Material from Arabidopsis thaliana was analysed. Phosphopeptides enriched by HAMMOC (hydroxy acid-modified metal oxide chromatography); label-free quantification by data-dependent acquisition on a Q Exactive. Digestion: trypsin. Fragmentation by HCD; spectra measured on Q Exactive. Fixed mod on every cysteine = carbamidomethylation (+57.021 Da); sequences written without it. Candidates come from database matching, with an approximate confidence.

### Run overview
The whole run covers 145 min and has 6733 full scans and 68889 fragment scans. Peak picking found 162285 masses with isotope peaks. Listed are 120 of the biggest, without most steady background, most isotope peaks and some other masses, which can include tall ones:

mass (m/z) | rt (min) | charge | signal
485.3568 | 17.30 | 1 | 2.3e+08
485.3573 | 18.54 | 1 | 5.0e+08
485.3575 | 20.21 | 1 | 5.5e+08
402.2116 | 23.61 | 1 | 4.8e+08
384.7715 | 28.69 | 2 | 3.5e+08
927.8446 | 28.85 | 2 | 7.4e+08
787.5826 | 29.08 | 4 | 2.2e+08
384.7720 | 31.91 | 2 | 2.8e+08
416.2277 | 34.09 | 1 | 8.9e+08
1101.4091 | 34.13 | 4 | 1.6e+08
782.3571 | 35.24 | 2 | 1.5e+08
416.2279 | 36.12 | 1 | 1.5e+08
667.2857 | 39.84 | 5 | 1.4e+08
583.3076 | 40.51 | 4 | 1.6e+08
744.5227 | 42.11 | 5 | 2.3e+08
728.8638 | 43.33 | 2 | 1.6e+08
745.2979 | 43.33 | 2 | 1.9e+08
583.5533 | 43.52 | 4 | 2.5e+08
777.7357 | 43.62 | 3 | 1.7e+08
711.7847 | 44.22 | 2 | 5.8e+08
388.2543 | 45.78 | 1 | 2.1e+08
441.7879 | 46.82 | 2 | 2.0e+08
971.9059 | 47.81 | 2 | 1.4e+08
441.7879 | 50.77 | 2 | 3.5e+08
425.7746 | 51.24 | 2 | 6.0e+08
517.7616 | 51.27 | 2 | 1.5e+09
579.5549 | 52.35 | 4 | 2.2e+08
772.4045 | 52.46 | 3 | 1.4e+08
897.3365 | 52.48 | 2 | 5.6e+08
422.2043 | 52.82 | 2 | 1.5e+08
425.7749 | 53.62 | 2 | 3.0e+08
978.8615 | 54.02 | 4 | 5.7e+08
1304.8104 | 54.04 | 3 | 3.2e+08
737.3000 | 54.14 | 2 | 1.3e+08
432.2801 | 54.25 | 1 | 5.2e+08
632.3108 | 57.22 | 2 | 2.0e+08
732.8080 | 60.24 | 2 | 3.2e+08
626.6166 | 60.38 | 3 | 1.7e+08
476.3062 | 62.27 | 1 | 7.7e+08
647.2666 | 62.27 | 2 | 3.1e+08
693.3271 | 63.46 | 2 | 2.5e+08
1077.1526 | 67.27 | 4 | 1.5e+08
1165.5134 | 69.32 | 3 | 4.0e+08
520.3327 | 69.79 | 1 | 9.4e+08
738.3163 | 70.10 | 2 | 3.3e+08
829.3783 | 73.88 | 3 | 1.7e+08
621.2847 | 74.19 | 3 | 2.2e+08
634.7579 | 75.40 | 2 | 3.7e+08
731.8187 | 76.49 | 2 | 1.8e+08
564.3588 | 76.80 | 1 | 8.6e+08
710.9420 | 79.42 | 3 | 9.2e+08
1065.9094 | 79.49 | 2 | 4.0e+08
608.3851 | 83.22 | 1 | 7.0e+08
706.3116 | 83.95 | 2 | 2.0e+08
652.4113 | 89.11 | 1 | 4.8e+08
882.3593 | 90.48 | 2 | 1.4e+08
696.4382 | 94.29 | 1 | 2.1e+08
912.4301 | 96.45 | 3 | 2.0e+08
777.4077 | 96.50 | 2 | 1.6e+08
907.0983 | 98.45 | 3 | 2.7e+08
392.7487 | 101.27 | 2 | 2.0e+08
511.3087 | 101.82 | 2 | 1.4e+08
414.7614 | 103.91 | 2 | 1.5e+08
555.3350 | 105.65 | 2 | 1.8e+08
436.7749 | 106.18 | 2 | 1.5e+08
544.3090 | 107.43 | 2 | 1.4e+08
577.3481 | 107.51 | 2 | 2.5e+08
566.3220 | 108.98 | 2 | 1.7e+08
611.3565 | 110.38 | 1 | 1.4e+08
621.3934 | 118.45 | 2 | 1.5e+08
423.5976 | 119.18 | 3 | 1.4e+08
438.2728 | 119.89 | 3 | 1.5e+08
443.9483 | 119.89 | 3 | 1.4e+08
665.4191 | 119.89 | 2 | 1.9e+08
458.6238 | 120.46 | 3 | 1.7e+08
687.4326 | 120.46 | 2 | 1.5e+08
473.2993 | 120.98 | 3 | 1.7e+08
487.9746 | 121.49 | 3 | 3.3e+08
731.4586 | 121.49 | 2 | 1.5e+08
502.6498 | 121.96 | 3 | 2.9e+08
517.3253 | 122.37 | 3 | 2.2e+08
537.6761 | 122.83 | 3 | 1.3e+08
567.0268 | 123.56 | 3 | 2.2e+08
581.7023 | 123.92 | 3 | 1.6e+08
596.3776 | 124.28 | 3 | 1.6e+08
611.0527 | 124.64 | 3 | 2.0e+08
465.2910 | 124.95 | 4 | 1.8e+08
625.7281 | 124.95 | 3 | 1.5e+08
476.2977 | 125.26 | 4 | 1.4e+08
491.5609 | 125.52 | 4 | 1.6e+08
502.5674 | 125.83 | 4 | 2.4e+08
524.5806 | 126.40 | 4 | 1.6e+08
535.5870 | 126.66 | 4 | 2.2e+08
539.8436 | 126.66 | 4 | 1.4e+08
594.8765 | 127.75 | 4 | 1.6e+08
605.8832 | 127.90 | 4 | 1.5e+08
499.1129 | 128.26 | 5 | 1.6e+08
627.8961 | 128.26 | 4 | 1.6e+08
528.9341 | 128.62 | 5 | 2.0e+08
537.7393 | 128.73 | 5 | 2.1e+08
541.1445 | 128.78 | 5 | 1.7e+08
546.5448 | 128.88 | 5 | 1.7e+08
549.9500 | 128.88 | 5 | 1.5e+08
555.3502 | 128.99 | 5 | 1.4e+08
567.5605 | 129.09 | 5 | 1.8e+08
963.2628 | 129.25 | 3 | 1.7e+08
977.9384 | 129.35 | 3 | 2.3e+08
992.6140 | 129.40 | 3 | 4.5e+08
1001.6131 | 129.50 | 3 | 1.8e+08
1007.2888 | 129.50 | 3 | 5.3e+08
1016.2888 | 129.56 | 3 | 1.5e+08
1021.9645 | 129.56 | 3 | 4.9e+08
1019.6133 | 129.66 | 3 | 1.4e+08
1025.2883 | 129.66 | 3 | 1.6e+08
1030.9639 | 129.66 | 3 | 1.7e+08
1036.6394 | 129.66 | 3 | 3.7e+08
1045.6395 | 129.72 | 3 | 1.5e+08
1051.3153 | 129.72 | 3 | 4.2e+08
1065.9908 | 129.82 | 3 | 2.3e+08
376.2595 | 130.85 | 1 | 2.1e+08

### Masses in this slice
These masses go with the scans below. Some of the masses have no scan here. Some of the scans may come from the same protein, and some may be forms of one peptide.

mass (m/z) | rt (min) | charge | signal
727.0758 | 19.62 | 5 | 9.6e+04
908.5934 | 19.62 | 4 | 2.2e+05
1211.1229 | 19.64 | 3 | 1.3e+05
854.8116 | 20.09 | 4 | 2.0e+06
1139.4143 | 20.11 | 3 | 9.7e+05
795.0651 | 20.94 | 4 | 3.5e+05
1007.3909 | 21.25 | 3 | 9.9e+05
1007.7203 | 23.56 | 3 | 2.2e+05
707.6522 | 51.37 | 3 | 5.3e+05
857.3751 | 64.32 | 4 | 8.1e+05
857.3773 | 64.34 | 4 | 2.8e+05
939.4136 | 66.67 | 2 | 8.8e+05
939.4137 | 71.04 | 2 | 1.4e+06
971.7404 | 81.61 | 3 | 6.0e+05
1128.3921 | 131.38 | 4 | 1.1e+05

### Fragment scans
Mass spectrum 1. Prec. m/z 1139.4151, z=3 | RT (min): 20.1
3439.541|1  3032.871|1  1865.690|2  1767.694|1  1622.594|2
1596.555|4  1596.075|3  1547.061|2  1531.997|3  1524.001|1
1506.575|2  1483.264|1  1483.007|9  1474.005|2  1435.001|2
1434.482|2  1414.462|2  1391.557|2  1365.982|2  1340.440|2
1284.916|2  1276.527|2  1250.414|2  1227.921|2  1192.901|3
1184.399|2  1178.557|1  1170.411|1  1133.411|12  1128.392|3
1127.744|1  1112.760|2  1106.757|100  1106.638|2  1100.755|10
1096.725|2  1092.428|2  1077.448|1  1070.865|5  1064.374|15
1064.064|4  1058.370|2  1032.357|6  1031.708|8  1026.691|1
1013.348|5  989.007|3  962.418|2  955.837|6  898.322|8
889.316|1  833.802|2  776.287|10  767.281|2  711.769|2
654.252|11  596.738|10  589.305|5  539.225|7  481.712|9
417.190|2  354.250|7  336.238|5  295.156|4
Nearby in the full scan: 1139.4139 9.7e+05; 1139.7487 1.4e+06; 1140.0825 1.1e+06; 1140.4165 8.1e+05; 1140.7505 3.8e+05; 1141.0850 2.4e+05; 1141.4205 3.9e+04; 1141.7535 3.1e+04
Interpreted peaks:
* 589.305 = y(4)
* 295.156 = y(4)^2
* 417.190 = y(6)^2
* 962.418 = y(7)
* 481.712 = y(7)^2
* 1077.448 = y(8)
* 539.225 = y(8)^2
* 596.738 = y(9)^2
* 654.252 = y(10)^2
* 711.769 = y(11)^2
* 776.287 = y(12)^2
* 833.802 = y(13)^2
* 898.322 = y(14)^2
* 955.837 = y(15)^2
* 1013.348 = y(16)^2
* 1070.865 = y(17)^2
* 1128.392 = y(18)^2
* 1192.901 = y(19)^2
* 1250.414 = y(20)^2
* 1531.997 = y(25)^2
* 1064.374 = y(26)^3
* 1096.725 = y(27)^3
* 354.250 = b(3)
* 1276.527 = b(11)
* 1391.557 = b(12)
* 1506.575 = b(13)
* 1865.690 = b(16)
* 1170.411 = b(20)^2
* 1227.921 = b(21)^2
* 1414.462 = b(24)^2
* 767.281 = y(12)-18^2
* 889.316 = y(14)-18^2
* 1184.399 = y(19)-17^2
* 1284.916 = y(21)-98^2
* 1434.482 = y(24)-98^2
* 1483.007 = y(25)-98^2
* 1547.061 = y(26)-98^2
* 336.238 = b(3)-18
* 1178.557 = b(11)-98
* 1767.694 = b(16)-98
* 1106.757 = precursor-98^3
* 1133.411 = precursor-18^3
Assignment: KPKPGNQS(ph)DEDDDDEDEDDDDEEDERER 0.99
Protein: Protein PAM68, chloroplastic (PAM68, O49668)

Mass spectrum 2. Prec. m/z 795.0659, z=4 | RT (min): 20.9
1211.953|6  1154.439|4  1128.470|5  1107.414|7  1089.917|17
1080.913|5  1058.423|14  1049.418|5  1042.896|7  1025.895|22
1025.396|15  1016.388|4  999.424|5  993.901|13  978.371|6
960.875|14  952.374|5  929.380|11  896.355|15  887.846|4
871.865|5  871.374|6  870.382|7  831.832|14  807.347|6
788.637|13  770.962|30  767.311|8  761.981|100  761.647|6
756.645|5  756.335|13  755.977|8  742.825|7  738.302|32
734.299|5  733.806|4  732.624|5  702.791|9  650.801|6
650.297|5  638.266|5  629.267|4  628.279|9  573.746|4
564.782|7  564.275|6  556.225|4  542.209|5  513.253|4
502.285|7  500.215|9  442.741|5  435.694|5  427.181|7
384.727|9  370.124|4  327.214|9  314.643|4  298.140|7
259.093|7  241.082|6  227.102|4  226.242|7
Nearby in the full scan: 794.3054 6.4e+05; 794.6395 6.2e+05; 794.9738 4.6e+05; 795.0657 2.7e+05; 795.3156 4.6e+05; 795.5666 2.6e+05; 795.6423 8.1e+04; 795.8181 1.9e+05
Interpreted peaks:
* 502.285 = y(4)
* 573.746 = y(10)^2
* 638.266 = y(11)^2
* 702.791 = y(12)^2
* 767.311 = y(13)^2
* 831.832 = y(14)^2
* 896.355 = y(15)^2
* 960.875 = y(16)^2
* 1025.396 = y(17)^2
* 1089.917 = y(18)^2
* 1154.439 = y(19)^2
* 513.253 = b(4)
* 628.279 = b(5)
* 314.643 = b(5)^2
* 756.335 = b(6)
* 870.382 = b(7)
* 435.694 = b(7)^2
* 999.424 = b(8)
* 500.215 = b(8)^2
* 1128.470 = b(9)
* 1016.388 = b(16)^2
* 1080.913 = b(17)^2
* 887.846 = y(15)-17^2
* 427.181 = b(7)-17^2
* 556.225 = b(9)-17^2
* 1025.895 = y(17)^2 iso1
Assignment: RQNNDQNEEEEEEEEEEDGNNN(deam)GNRR 0.80; alternatively RQNNDQNEEEEEEEEEEDGN(deam)NNGNRR 0.05; alternatively RQNNDQNEEEEEEEEEEDGNN(deam)NGNRR 0.05
Protein: AUGMIN subunit 2 (AUG2, O48767)

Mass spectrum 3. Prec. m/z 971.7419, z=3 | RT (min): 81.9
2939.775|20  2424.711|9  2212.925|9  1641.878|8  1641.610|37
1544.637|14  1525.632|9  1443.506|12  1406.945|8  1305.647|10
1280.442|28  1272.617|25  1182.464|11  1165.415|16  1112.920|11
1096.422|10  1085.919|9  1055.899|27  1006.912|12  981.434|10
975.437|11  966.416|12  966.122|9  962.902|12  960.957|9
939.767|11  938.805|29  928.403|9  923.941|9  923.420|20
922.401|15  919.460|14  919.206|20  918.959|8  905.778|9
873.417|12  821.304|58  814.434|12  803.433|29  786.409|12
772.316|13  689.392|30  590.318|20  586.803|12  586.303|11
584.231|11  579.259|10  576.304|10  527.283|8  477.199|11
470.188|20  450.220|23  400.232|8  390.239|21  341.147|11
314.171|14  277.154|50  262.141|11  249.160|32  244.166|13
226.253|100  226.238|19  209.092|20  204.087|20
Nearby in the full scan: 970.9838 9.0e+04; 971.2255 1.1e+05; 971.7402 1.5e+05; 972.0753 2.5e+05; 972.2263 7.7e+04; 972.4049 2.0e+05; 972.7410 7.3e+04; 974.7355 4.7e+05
Interpreted peaks:
* 262.141 = y(2)
* 450.220 = y(4)
* 579.259 = y(5)
* 1165.415 = y(10)
* 1280.442 = y(11)
* 1443.506 = y(12)
* 1641.610 = y(14)
* 821.304 = y(14)^2
* 1055.899 = y(18)^2
* 1112.920 = y(19)^2
* 277.154 = b(2)
* 390.239 = b(3)
* 590.318 = b(5)
* 689.392 = b(6)
* 803.433 = b(7)
* 1272.617 = b(11)
* 1182.464 = y(11)-98
* 772.316 = y(14)-98^2
* 1006.912 = y(18)-98^2
* 786.409 = b(7)-17
* 249.160 = a(2)
* 314.171 = int(IAE)
* 341.147 = int(PDQ)
* 470.188 = int(PDQE)
* 477.199 = int(PTYD)
Assignment: LYIAEVNPDQEPTYDGM(ox)S(ph)NTESTDK 0.70; alternatively LYIAEVNPDQEPTYDGM(ox)SNT(ph)ESTDK 0.25
Protein: Protein PHOX4 (PHOX4, F4JTI1)

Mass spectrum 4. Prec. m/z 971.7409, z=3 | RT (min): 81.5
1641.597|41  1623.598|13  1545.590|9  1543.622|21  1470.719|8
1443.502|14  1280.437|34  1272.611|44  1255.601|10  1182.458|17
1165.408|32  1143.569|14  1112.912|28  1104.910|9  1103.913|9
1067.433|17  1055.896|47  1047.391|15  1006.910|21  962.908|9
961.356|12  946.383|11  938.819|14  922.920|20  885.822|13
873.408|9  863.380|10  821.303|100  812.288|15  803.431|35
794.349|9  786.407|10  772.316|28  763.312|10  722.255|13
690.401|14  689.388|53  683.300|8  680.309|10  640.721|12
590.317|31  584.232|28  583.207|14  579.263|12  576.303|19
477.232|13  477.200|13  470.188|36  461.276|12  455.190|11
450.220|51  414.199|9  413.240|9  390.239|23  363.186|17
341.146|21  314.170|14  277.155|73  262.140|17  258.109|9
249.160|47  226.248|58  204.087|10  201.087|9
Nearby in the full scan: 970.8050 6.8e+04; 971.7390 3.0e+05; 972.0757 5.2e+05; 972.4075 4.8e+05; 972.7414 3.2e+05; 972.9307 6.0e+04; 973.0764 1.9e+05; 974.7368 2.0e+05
Interpreted peaks:
* 262.140 = y(2)
* 363.186 = y(3)
* 450.220 = y(4)
* 579.263 = y(5)
* 680.309 = y(6)
* 794.349 = y(7)
* 961.356 = y(8)
* 1165.408 = y(10)
* 583.207 = y(10)^2
* 1280.437 = y(11)
* 640.721 = y(11)^2
* 1443.502 = y(12)
* 722.255 = y(12)^2
* 1641.597 = y(14)
* 821.303 = y(14)^2
* 885.822 = y(15)^2
* 1055.896 = y(18)^2
* 1112.912 = y(19)^2
* 277.155 = b(2)
* 390.239 = b(3)
* 461.276 = b(4)
* 590.317 = b(5)
* 689.388 = b(6)
* 803.431 = b(7)
* 1143.569 = b(10)
* 1272.611 = b(11)
* 1470.719 = b(13)
* 863.380 = y(8)-98
* 1067.433 = y(10)-98
* 1182.458 = y(11)-98
* 1543.622 = y(14)-98
* 1623.598 = y(14)-18
* 772.316 = y(14)-98^2
* 1006.910 = y(18)-98^2
* 1103.913 = y(19)-18^2
* 786.407 = b(7)-17
* 249.160 = a(2)
* 201.087 = int(AE)
* 258.109 = int(QE)
* 314.170 = int(IAE)
* 341.146 = int(PDQ)
* 413.240 = int(IAEV)
* 414.199 = int(AEVN)
* 455.190 = int(NPDQ)
* 470.188 = int(PDQE)
* 477.200 = int(PTYD)
* 477.232 = int(YIAE)
Assignment: LYIAEVNPDQEPTYDGM(ox)S(ph)NTESTDK 0.99
Protein: Protein PHOX4 (PHOX4, F4JTI1)

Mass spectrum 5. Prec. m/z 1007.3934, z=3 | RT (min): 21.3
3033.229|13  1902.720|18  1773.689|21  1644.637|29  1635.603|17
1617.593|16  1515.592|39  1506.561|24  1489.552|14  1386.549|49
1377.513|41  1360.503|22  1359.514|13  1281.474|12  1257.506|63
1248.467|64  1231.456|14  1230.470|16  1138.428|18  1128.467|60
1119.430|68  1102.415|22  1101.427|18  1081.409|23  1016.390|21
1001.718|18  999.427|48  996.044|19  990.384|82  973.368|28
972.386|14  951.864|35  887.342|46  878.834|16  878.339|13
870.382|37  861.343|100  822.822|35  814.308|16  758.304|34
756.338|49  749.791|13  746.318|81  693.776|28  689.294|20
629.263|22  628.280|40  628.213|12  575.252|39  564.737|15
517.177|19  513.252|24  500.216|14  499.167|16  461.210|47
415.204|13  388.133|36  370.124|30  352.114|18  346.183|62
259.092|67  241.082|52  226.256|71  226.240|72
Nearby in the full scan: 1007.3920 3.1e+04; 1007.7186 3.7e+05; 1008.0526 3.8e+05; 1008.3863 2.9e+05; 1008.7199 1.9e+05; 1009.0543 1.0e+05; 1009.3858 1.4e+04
Interpreted peaks:
* 346.183 = y(3)
* 513.252 = b(4)
* 628.280 = b(5)
* 756.338 = b(6)
* 870.382 = b(7)
* 999.427 = b(8)
* 500.216 = b(8)^2
* 1128.467 = b(9)
* 564.737 = b(9)^2
* 1257.506 = b(10)
* 629.263 = b(10)^2
* 1386.549 = b(11)
* 693.776 = b(11)^2
* 1515.592 = b(12)
* 758.304 = b(12)^2
* 1644.637 = b(13)
* 822.822 = b(13)^2
* 1773.689 = b(14)
* 887.342 = b(14)^2
* 1902.720 = b(15)
* 951.864 = b(15)^2
* 1016.390 = b(16)^2
* 1138.428 = b(18)^2
* 1101.427 = y(10)-17
* 1230.470 = y(11)-17
* 1359.514 = y(12)-17
* 1617.593 = y(14)-17
* 749.791 = b(12)-17^2
* 814.308 = b(13)-17^2
* 878.339 = b(14)-18^2
* 878.834 = b(14)-17^2
* 1001.718 = precursor-17^3
* 241.082 = int(EE-18)
* 259.092 = int(EE)
* 370.124 = int(EEE-18)
* 388.133 = int(EEE)
* 517.177 = int(EEEE)
Assignment: RQNNDQNEEEEEEEEEEDGNNNGNR 0.99
Protein: AUGMIN subunit 2 (AUG2, O48767)

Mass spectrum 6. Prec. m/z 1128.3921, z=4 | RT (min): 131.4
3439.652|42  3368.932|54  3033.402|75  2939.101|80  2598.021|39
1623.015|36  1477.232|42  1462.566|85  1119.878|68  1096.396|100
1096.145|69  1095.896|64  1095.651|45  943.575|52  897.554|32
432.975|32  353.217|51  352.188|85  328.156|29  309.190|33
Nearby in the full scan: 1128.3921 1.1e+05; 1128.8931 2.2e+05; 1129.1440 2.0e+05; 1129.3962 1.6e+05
Interpreted peaks: none
Assignment: unassigned

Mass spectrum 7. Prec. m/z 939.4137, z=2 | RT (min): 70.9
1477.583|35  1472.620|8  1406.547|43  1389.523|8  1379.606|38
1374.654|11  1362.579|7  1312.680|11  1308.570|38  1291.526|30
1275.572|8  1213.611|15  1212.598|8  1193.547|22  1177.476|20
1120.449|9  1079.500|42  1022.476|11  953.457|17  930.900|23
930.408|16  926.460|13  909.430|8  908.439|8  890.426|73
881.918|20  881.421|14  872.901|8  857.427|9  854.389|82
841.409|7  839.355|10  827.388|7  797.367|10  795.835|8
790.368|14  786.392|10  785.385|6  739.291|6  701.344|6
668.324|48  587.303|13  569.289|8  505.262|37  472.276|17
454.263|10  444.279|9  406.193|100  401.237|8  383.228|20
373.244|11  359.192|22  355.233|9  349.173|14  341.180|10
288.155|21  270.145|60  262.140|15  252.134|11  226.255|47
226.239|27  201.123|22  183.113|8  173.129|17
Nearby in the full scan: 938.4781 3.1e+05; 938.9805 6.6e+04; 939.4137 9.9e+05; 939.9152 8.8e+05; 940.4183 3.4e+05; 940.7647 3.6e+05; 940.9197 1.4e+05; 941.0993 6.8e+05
Interpreted peaks:
* 262.140 = y(2)
* 349.173 = y(3)
* 406.193 = y(4)
* 505.262 = y(5)
* 668.324 = y(6)
* 797.367 = y(7)
* 854.389 = y(8)
* 953.457 = y(9)
* 1120.449 = y(10)
* 1177.476 = y(11)
* 1291.526 = y(12)
* 1406.547 = y(13)
* 1477.583 = y(14)
* 739.291 = y(14)^2
* 795.835 = y(15)^2
* 839.355 = y(16)^2
* 201.123 = b(2)
* 288.155 = b(3)
* 401.237 = b(4)
* 472.276 = b(5)
* 587.303 = b(6)
* 701.344 = b(7)
* 1472.620 = b(14)
* 1022.476 = y(10)-98
* 1079.500 = y(11)-98
* 1193.547 = y(12)-98
* 1308.570 = y(13)-98
* 1389.523 = y(13)-17
* 1379.606 = y(14)-98
* 790.368 = y(16)-98^2
* 183.113 = b(2)-18
* 270.145 = b(3)-18
* 383.228 = b(4)-18
* 454.263 = b(5)-18
* 569.289 = b(6)-18
* 827.388 = b(9)-98
* 926.460 = b(10)-98
* 1374.654 = b(14)-98
* 173.129 = a(2)
* 373.244 = a(4)
* 444.279 = a(5)
* 890.426 = precursor-98^2
* 930.408 = precursor-18^2
* 930.900 = precursor-17^2
* 359.192 = int(SSLA)
Assignment: LSSLADNGS(ph)VGEYVGSDK 0.99
Protein: Protein PHOX4 (PHOX4, F4JTI1)

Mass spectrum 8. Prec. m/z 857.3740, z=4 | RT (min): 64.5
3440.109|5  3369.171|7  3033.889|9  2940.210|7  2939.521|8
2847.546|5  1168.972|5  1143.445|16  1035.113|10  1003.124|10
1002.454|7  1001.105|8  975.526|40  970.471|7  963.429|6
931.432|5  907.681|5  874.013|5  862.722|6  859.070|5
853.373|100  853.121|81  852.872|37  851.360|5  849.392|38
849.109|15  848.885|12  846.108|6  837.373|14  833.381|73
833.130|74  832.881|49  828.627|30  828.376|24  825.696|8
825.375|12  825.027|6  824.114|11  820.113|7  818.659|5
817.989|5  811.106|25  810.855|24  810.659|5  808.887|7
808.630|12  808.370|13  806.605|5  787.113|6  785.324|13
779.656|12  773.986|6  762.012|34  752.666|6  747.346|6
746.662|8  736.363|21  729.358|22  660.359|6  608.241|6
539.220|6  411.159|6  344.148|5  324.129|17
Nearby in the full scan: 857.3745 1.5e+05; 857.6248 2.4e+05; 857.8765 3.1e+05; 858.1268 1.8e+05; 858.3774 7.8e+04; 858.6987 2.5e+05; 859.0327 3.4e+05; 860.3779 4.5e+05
Interpreted peaks:
* 660.359 = y(6)
* 975.526 = y(9)
* 963.429 = y(26)^3
* 1035.113 = y(28)^3
* 324.129 = b(3)
* 411.159 = b(4)
* 539.220 = b(5)
* 817.989 = b(22)^3
* 874.013 = b(24)^3
* 608.241 = b(6)-98
* 810.855 = b(16)-98^2
* 832.881 = precursor-98^4
* 852.872 = precursor-18^4
* 853.121 = precursor-17^4
* 833.130 = precursor-98^4 iso1
* 833.381 = precursor-98^4 iso2
* 853.373 = precursor-17^4 iso1
Assignment: EGHSQS(ph)ESSVDGPNARESRPPS(ph)PAFATIAER 0.35; alternatively EGHSQSES(ph)SVDGPNARESRPPS(ph)PAFATIAER 0.20; alternatively EGHSQSESS(ph)VDGPNARESRPPS(ph)PAFATIAER 0.15; alternatively EGHSQSESSVDGPNARES(ph)RPPS(ph)PAFATIAER 0.10
Protein: Phosphatidylinositol/phosphatidylcholine transfer protein SFH5 (SFH5, Q8GXC6)

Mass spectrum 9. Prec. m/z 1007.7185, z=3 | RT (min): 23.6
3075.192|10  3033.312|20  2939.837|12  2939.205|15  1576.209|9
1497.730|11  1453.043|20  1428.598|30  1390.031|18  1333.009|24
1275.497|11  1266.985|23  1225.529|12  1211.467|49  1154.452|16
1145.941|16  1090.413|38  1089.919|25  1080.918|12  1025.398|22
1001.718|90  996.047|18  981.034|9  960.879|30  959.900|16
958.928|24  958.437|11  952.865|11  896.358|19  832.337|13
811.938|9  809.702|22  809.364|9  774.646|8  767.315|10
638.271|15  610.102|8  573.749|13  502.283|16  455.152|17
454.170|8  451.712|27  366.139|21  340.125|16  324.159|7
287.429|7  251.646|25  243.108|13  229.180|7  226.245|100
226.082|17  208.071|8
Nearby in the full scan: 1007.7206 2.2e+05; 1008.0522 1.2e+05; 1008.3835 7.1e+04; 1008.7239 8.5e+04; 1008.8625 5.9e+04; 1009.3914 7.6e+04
Interpreted peaks:
* 502.283 = y(4)
* 251.646 = y(4)^2
* 451.712 = y(8)^2
* 573.749 = y(10)^2
* 638.271 = y(11)^2
* 767.315 = y(13)^2
* 896.358 = y(15)^2
* 960.879 = y(16)^2
* 1025.398 = y(17)^2
* 1089.919 = y(18)^2
* 1154.452 = y(19)^2
* 1211.467 = y(20)^2
* 1275.497 = y(21)^2
* 1333.009 = y(22)^2
* 1390.031 = y(23)^2
* 243.108 = b(2)
* 1080.918 = y(18)-18^2
* 1145.941 = y(19)-17^2
* 1266.985 = y(21)-17^2
* 226.082 = b(2)-17
* 340.125 = b(3)-17
* 454.170 = b(4)-18
* 455.152 = b(4)-17
* 1001.718 = precursor-18^3
* 1090.413 = y(18)^2 iso1
Assignment: QNNDQNEEEEEEEEEEDGNNN(deam)GNRR 0.90
Protein: AUGMIN subunit 2 (AUG2, O48767)

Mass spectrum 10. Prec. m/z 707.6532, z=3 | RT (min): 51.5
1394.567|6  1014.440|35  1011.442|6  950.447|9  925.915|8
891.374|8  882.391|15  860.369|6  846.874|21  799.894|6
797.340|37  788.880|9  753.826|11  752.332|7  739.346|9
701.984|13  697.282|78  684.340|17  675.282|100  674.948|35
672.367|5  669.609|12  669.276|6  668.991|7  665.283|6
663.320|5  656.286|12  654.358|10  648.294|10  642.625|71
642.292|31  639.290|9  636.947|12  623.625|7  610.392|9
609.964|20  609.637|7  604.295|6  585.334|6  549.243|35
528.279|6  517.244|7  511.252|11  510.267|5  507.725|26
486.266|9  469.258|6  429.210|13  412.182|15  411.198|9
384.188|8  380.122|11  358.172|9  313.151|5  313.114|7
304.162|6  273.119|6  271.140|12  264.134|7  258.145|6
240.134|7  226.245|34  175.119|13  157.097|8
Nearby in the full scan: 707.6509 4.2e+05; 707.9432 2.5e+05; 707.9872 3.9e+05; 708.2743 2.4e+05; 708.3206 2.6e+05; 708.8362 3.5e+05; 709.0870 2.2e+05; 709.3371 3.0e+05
Interpreted peaks:
* 175.119 = y(1)
* 860.369 = y(7)
* 1014.440 = y(9)
* 507.725 = y(9)^2
* 697.282 = y(12)^2
* 753.826 = y(13)^2
* 797.340 = y(14)^2
* 846.874 = y(15)^2
* 882.391 = y(16)^2
* 925.915 = y(17)^2
* 1011.442 = y(19)^2
* 157.097 = b(2)
* 271.140 = b(3)
* 358.172 = b(4)
* 429.210 = b(5)
* 528.279 = b(6)
* 739.346 = y(6)-64
* 950.447 = y(9)-64
* 549.243 = y(10)-98^2
* 648.294 = y(12)-98^2
* 665.283 = y(12)-64^2
* 411.198 = b(5)-18
* 412.182 = b(5)-17
* 510.267 = b(6)-18
* 511.252 = b(6)-17
* 701.984 = precursor-17^3
* 240.134 = int(SAV-18)
* 258.145 = int(SAV)
* 273.119 = int(NSA)
* 380.122 = int(PTT(ph))
Assignment: VGNSAVSLPTT(ph)PGGNEM(ox)THR 0.90; alternatively VGNSAVSLPT(ph)TPGGNEM(ox)THR 0.05
Protein: AUGMIN subunit 2 (AUG2, O48767)

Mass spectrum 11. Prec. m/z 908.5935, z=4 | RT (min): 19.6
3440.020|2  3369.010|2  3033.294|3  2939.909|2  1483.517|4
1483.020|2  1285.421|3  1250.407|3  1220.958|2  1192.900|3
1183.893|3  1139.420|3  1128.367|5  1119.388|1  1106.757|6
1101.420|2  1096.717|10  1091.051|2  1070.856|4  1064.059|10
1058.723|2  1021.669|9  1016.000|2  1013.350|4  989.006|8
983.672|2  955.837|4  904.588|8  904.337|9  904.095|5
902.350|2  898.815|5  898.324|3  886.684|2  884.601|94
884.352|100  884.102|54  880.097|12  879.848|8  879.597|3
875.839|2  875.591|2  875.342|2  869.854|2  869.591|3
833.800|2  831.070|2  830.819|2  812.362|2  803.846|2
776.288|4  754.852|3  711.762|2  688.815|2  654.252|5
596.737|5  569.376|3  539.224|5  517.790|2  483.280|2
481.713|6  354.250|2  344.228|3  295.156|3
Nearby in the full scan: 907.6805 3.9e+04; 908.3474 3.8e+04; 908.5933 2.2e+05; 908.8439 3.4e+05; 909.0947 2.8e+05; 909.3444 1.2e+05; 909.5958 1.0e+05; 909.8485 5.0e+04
Against scan 1, the neutral mass is about 215.12 Da heavier. Shared peaks include scan 1's y(14)^2, y(15)^2, y(16)^2, y(17)^2, y(18)^2, y(19)^2, y(20)^2 and y(27)^3. Shifted by that mass: that scan's b(3) to 569.376 (b(5) here).
Interpreted peaks:
* 295.156 = y(4)^2
* 481.713 = y(7)^2
* 539.224 = y(8)^2
* 596.737 = y(9)^2
* 654.252 = y(10)^2
* 711.762 = y(11)^2
* 776.288 = y(12)^2
* 833.800 = y(13)^2
* 898.324 = y(14)^2
* 955.837 = y(15)^2
* 1013.350 = y(16)^2
* 1070.856 = y(17)^2
* 1128.367 = y(18)^2
* 1192.900 = y(19)^2
* 1250.407 = y(20)^2
* 1021.669 = y(25)^3
* 1096.717 = y(27)^3
* 1139.420 = y(28)^3
* 344.228 = b(3)
* 569.376 = b(5)
* 483.280 = b(9)^2
* 688.815 = b(12)^2
* 803.846 = b(14)^2
* 1183.893 = y(19)-18^2
* 1483.020 = y(25)-98^2
* 517.790 = b(10)-98^2
* 754.852 = b(14)-98^2
* 812.362 = b(15)-98^2
* 884.102 = precursor-98^4
* 904.095 = precursor-18^4
* 904.337 = precursor-17^4
* 354.250 = int(KKP)
* 884.352 = precursor-98^4 iso1
* 884.601 = precursor-98^4 iso2
* 904.588 = precursor-17^4 iso1
* 1483.517 = y(25)-98^2 iso1
Assignment: SKKPKPGNQS(ph)DEDDDDEDEDDDDEEDERER 0.99
Protein: Protein PAM68, chloroplastic (PAM68, O49668)

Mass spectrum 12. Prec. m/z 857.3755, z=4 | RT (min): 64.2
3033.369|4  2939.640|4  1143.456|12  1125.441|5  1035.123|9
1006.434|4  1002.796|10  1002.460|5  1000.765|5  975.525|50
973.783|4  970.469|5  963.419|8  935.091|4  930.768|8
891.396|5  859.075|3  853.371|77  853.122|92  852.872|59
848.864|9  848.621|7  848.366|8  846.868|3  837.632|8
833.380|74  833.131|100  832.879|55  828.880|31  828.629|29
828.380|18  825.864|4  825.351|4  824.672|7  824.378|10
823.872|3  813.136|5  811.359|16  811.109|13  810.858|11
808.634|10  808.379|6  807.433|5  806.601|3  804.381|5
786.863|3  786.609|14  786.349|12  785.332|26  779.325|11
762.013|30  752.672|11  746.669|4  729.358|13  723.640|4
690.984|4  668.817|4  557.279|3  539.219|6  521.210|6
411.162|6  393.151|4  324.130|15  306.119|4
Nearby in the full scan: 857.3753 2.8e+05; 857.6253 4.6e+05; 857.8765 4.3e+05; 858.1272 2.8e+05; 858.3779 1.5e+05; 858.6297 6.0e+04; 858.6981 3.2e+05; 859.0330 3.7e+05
Interpreted peaks:
* 807.433 = y(7)
* 975.525 = y(9)
* 668.817 = y(12)^2
* 963.419 = y(26)^3
* 1035.123 = y(28)^3
* 324.130 = b(3)
* 411.162 = b(4)
* 539.219 = b(5)
* 306.119 = b(3)-18
* 393.151 = b(4)-18
* 521.210 = b(5)-18
* 1125.441 = b(11)-98
* 810.858 = b(16)-98^2
* 832.879 = precursor-98^4
* 852.872 = precursor-18^4
* 853.122 = precursor-17^4
* 811.359 = b(16)-98^2 iso1
* 833.131 = precursor-98^4 iso1
* 833.380 = precursor-98^4 iso2
* 853.371 = precursor-17^4 iso1
Assignment: EGHSQS(ph)ESSVDGPNARESRPPS(ph)PAFATIAER 0.45; alternatively EGHSQSES(ph)SVDGPNARESRPPS(ph)PAFATIAER 0.20; alternatively EGHSQSESS(ph)VDGPNARESRPPS(ph)PAFATIAER 0.15; alternatively EGHSQSESSVDGPNARES(ph)RPPS(ph)PAFATIAER 0.10
Protein: Phosphatidylinositol/phosphatidylcholine transfer protein SFH5 (SFH5, Q8GXC6)

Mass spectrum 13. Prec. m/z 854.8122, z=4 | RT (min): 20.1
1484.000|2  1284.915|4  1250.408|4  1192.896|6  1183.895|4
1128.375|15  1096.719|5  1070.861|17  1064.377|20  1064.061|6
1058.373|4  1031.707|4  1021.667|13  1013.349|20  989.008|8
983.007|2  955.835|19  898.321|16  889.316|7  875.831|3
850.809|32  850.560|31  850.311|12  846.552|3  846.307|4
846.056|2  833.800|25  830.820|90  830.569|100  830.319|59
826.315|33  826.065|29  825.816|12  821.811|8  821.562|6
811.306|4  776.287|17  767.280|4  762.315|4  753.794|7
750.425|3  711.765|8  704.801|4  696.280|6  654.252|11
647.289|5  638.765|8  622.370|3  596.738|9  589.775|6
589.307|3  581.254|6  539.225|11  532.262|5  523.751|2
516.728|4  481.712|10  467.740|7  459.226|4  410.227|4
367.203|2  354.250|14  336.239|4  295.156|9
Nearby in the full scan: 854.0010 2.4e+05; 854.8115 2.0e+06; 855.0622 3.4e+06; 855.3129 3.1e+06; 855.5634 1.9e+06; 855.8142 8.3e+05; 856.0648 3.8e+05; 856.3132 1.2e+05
Same neutral mass as scan 1, in a different charge state and at about the same time. Recurring here: that scan's y(14)^2, y(15)^2, y(16)^2, y(17)^2, y(18)^2, y(19)^2, y(20)^2 and y(27)^3.
Interpreted peaks:
* 589.307 = y(4)
* 295.156 = y(4)^2
* 481.712 = y(7)^2
* 539.225 = y(8)^2
* 596.738 = y(9)^2
* 654.252 = y(10)^2
* 711.765 = y(11)^2
* 776.287 = y(12)^2
* 833.800 = y(13)^2
* 898.321 = y(14)^2
* 955.835 = y(15)^2
* 1013.349 = y(16)^2
* 1070.861 = y(17)^2
* 1128.375 = y(18)^2
* 1192.896 = y(19)^2
* 1250.408 = y(20)^2
* 1021.667 = y(25)^3
* 1096.719 = y(27)^3
* 354.250 = b(3)
* 622.370 = b(6)
* 750.425 = b(7)
* 516.728 = b(9)^2
* 581.254 = b(10)^2
* 638.765 = b(11)^2
* 696.280 = b(12)^2
* 753.794 = b(13)^2
* 811.306 = b(14)^2
* 875.831 = b(15)^2
* 767.280 = y(12)-18^2
* 889.316 = y(14)-18^2
* 1183.895 = y(19)-18^2
* 1284.915 = y(21)-98^2
* 336.239 = b(3)-18
* 367.203 = b(7)-17^2
* 410.227 = b(8)-98^2
* 467.740 = b(9)-98^2
* 532.262 = b(10)-98^2
* 589.775 = b(11)-98^2
* 647.289 = b(12)-98^2
* 704.801 = b(13)-98^2
* 762.315 = b(14)-98^2
* 830.319 = precursor-98^4
* 850.311 = precursor-18^4
* 850.560 = precursor-17^4
* 830.569 = precursor-98^4 iso1
* 830.820 = precursor-98^4 iso2
* 850.809 = precursor-17^4 iso1
Assignment: KPKPGNQS(ph)DEDDDDEDEDDDDEEDERER 0.99
Protein: Protein PAM68, chloroplastic (PAM68, O49668)

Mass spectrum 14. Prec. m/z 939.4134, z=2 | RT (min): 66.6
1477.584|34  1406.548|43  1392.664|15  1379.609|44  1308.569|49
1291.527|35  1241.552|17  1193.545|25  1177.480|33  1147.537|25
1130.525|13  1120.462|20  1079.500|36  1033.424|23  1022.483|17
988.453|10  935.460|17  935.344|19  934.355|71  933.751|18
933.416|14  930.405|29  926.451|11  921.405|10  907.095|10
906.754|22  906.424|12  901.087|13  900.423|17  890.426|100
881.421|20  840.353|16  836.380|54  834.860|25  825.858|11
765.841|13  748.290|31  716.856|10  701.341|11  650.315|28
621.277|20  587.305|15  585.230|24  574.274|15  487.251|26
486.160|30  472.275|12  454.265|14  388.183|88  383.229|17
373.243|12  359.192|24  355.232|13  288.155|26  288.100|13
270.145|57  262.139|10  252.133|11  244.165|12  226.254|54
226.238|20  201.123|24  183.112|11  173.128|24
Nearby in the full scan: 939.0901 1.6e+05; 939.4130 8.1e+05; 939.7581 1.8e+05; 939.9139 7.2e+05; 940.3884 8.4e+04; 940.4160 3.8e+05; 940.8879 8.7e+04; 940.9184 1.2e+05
Same precursor as scan 7, but 4 min earlier. A modification may sit on another residue here, which would move the fragments between the two sites. Shared peaks include that scan's b(6), b(7), y(2), y(10), y(11), y(12), y(13) and y(14).
Interpreted peaks:
* 262.139 = y(2)
* 486.160 = y(4)
* 585.230 = y(5)
* 748.290 = y(6)
* 934.355 = y(8)
* 1033.424 = y(9)
* 1120.462 = y(10)
* 1177.480 = y(11)
* 1291.527 = y(12)
* 1406.548 = y(13)
* 1477.584 = y(14)
* 201.123 = b(2)
* 288.155 = b(3)
* 472.275 = b(5)
* 587.305 = b(6)
* 701.341 = b(7)
* 1130.525 = b(12)
* 1392.664 = b(14)
* 388.183 = y(4)-98
* 487.251 = y(5)-98
* 650.315 = y(6)-98
* 836.380 = y(8)-98
* 935.460 = y(9)-98
* 1022.483 = y(10)-98
* 1079.500 = y(11)-98
* 1193.545 = y(12)-98
* 1308.569 = y(13)-98
* 1379.609 = y(14)-98
* 183.112 = b(2)-18
* 270.145 = b(3)-18
* 383.229 = b(4)-18
* 454.265 = b(5)-18
* 926.451 = b(10)-18
* 173.128 = a(2)
* 890.426 = precursor-98^2
* 930.405 = precursor-18^2
* 359.192 = int(SSLA)
Assignment: LSSLADNGSVGEYVGS(ph)DK 0.99
Protein: Protein PHOX4 (PHOX4, F4JTI1)

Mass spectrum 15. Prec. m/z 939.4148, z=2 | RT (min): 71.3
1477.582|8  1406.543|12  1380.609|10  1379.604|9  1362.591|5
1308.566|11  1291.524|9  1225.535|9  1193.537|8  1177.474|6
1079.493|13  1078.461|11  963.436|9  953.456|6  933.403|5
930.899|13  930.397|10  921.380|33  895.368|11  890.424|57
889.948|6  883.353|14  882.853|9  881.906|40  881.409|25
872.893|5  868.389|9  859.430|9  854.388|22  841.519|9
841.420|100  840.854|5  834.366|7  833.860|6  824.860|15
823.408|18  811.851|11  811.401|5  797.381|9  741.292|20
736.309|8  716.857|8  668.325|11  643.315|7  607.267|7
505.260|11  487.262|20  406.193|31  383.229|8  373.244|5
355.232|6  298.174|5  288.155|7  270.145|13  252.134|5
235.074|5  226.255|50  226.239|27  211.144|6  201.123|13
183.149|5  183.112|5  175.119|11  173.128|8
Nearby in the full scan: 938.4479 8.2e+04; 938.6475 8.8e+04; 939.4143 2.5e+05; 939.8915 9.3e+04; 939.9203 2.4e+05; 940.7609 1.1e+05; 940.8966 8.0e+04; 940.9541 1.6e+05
The same precursor as scan 7 and at about the same time. Shared peaks include that scan's y(5), y(6), y(8), y(9), y(11), y(12), y(13) and y(14).
Interpreted peaks:
* 406.193 = y(4)
* 505.260 = y(5)
* 668.325 = y(6)
* 854.388 = y(8)
* 953.456 = y(9)
* 1177.474 = y(11)
* 1291.524 = y(12)
* 1406.543 = y(13)
* 1477.582 = y(14)
* 201.123 = b(2)
* 288.155 = b(3)
* 1079.493 = y(11)-98
* 1193.537 = y(12)-98
* 1308.566 = y(13)-98
* 1379.604 = y(14)-98
* 183.112 = b(2)-18
* 270.145 = b(3)-18
* 383.229 = b(4)-18
* 173.128 = a(2)
* 890.424 = precursor-98^2
* 930.397 = precursor-18^2
* 930.899 = precursor-17^2
* 1380.609 = y(14)-98 iso1
Assignment: LSSLADNGS(ph)VGEYVGSDK 0.99
Protein: Protein PHOX4 (PHOX4, F4JTI1)

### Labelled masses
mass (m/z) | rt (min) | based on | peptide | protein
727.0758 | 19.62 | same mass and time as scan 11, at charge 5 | SKKPKPGNQS(ph)DEDDDDEDEDDDDEEDERER | PAM68
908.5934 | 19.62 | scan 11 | SKKPKPGNQS(ph)DEDDDDEDEDDDDEEDERER | PAM68
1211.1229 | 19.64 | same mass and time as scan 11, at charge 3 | SKKPKPGNQS(ph)DEDDDDEDEDDDDEEDERER | PAM68
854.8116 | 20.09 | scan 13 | KPKPGNQS(ph)DEDDDDEDEDDDDEEDERER | PAM68
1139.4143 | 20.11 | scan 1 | KPKPGNQS(ph)DEDDDDEDEDDDDEEDERER | PAM68
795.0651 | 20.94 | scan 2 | RQNNDQNEEEEEEEEEEDGNNN(deam)GNRR (site uncertain) | AUG2
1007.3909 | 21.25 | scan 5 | RQNNDQNEEEEEEEEEEDGNNNGNR | AUG2
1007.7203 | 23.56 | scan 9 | QNNDQNEEEEEEEEEEDGNNN(deam)GNRR | AUG2
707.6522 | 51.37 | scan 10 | VGNSAVSLPTT(ph)PGGNEM(ox)THR (site uncertain) | AUG2
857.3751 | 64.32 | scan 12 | EGHSQS(ph)ESSVDGPNARESRPPS(ph)PAFATIAER (site uncertain) | SFH5
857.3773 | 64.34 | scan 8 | EGHSQS(ph)ESSVDGPNARESRPPS(ph)PAFATIAER (site uncertain) | SFH5
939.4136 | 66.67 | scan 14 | LSSLADNGSVGEYVGS(ph)DK | PHOX4
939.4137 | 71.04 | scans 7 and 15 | LSSLADNGS(ph)VGEYVGSDK | PHOX4
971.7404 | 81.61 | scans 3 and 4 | LYIAEVNPDQEPTYDGM(ox)S(ph)NTESTDK | PHOX4
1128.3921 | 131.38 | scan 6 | unknown | -

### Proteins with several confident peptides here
- Scans 1, 11 and 13: 2 peptides of Protein PAM68, chloroplastic (PAM68, O49668). These scans cover residues 80-109 of its 214 residues.
- Scans 2, 5, 9 and 10: 4 peptides of AUGMIN subunit 2 (AUG2, O48767). These scans cover residues 214-233 and 259-284 of its 296 residues.
- Scans 3, 4, 7, 14 and 15: 2 peptides of Protein PHOX4 (PHOX4, F4JTI1). These scans cover residues 391-415 and 420-437 of its 782 residues.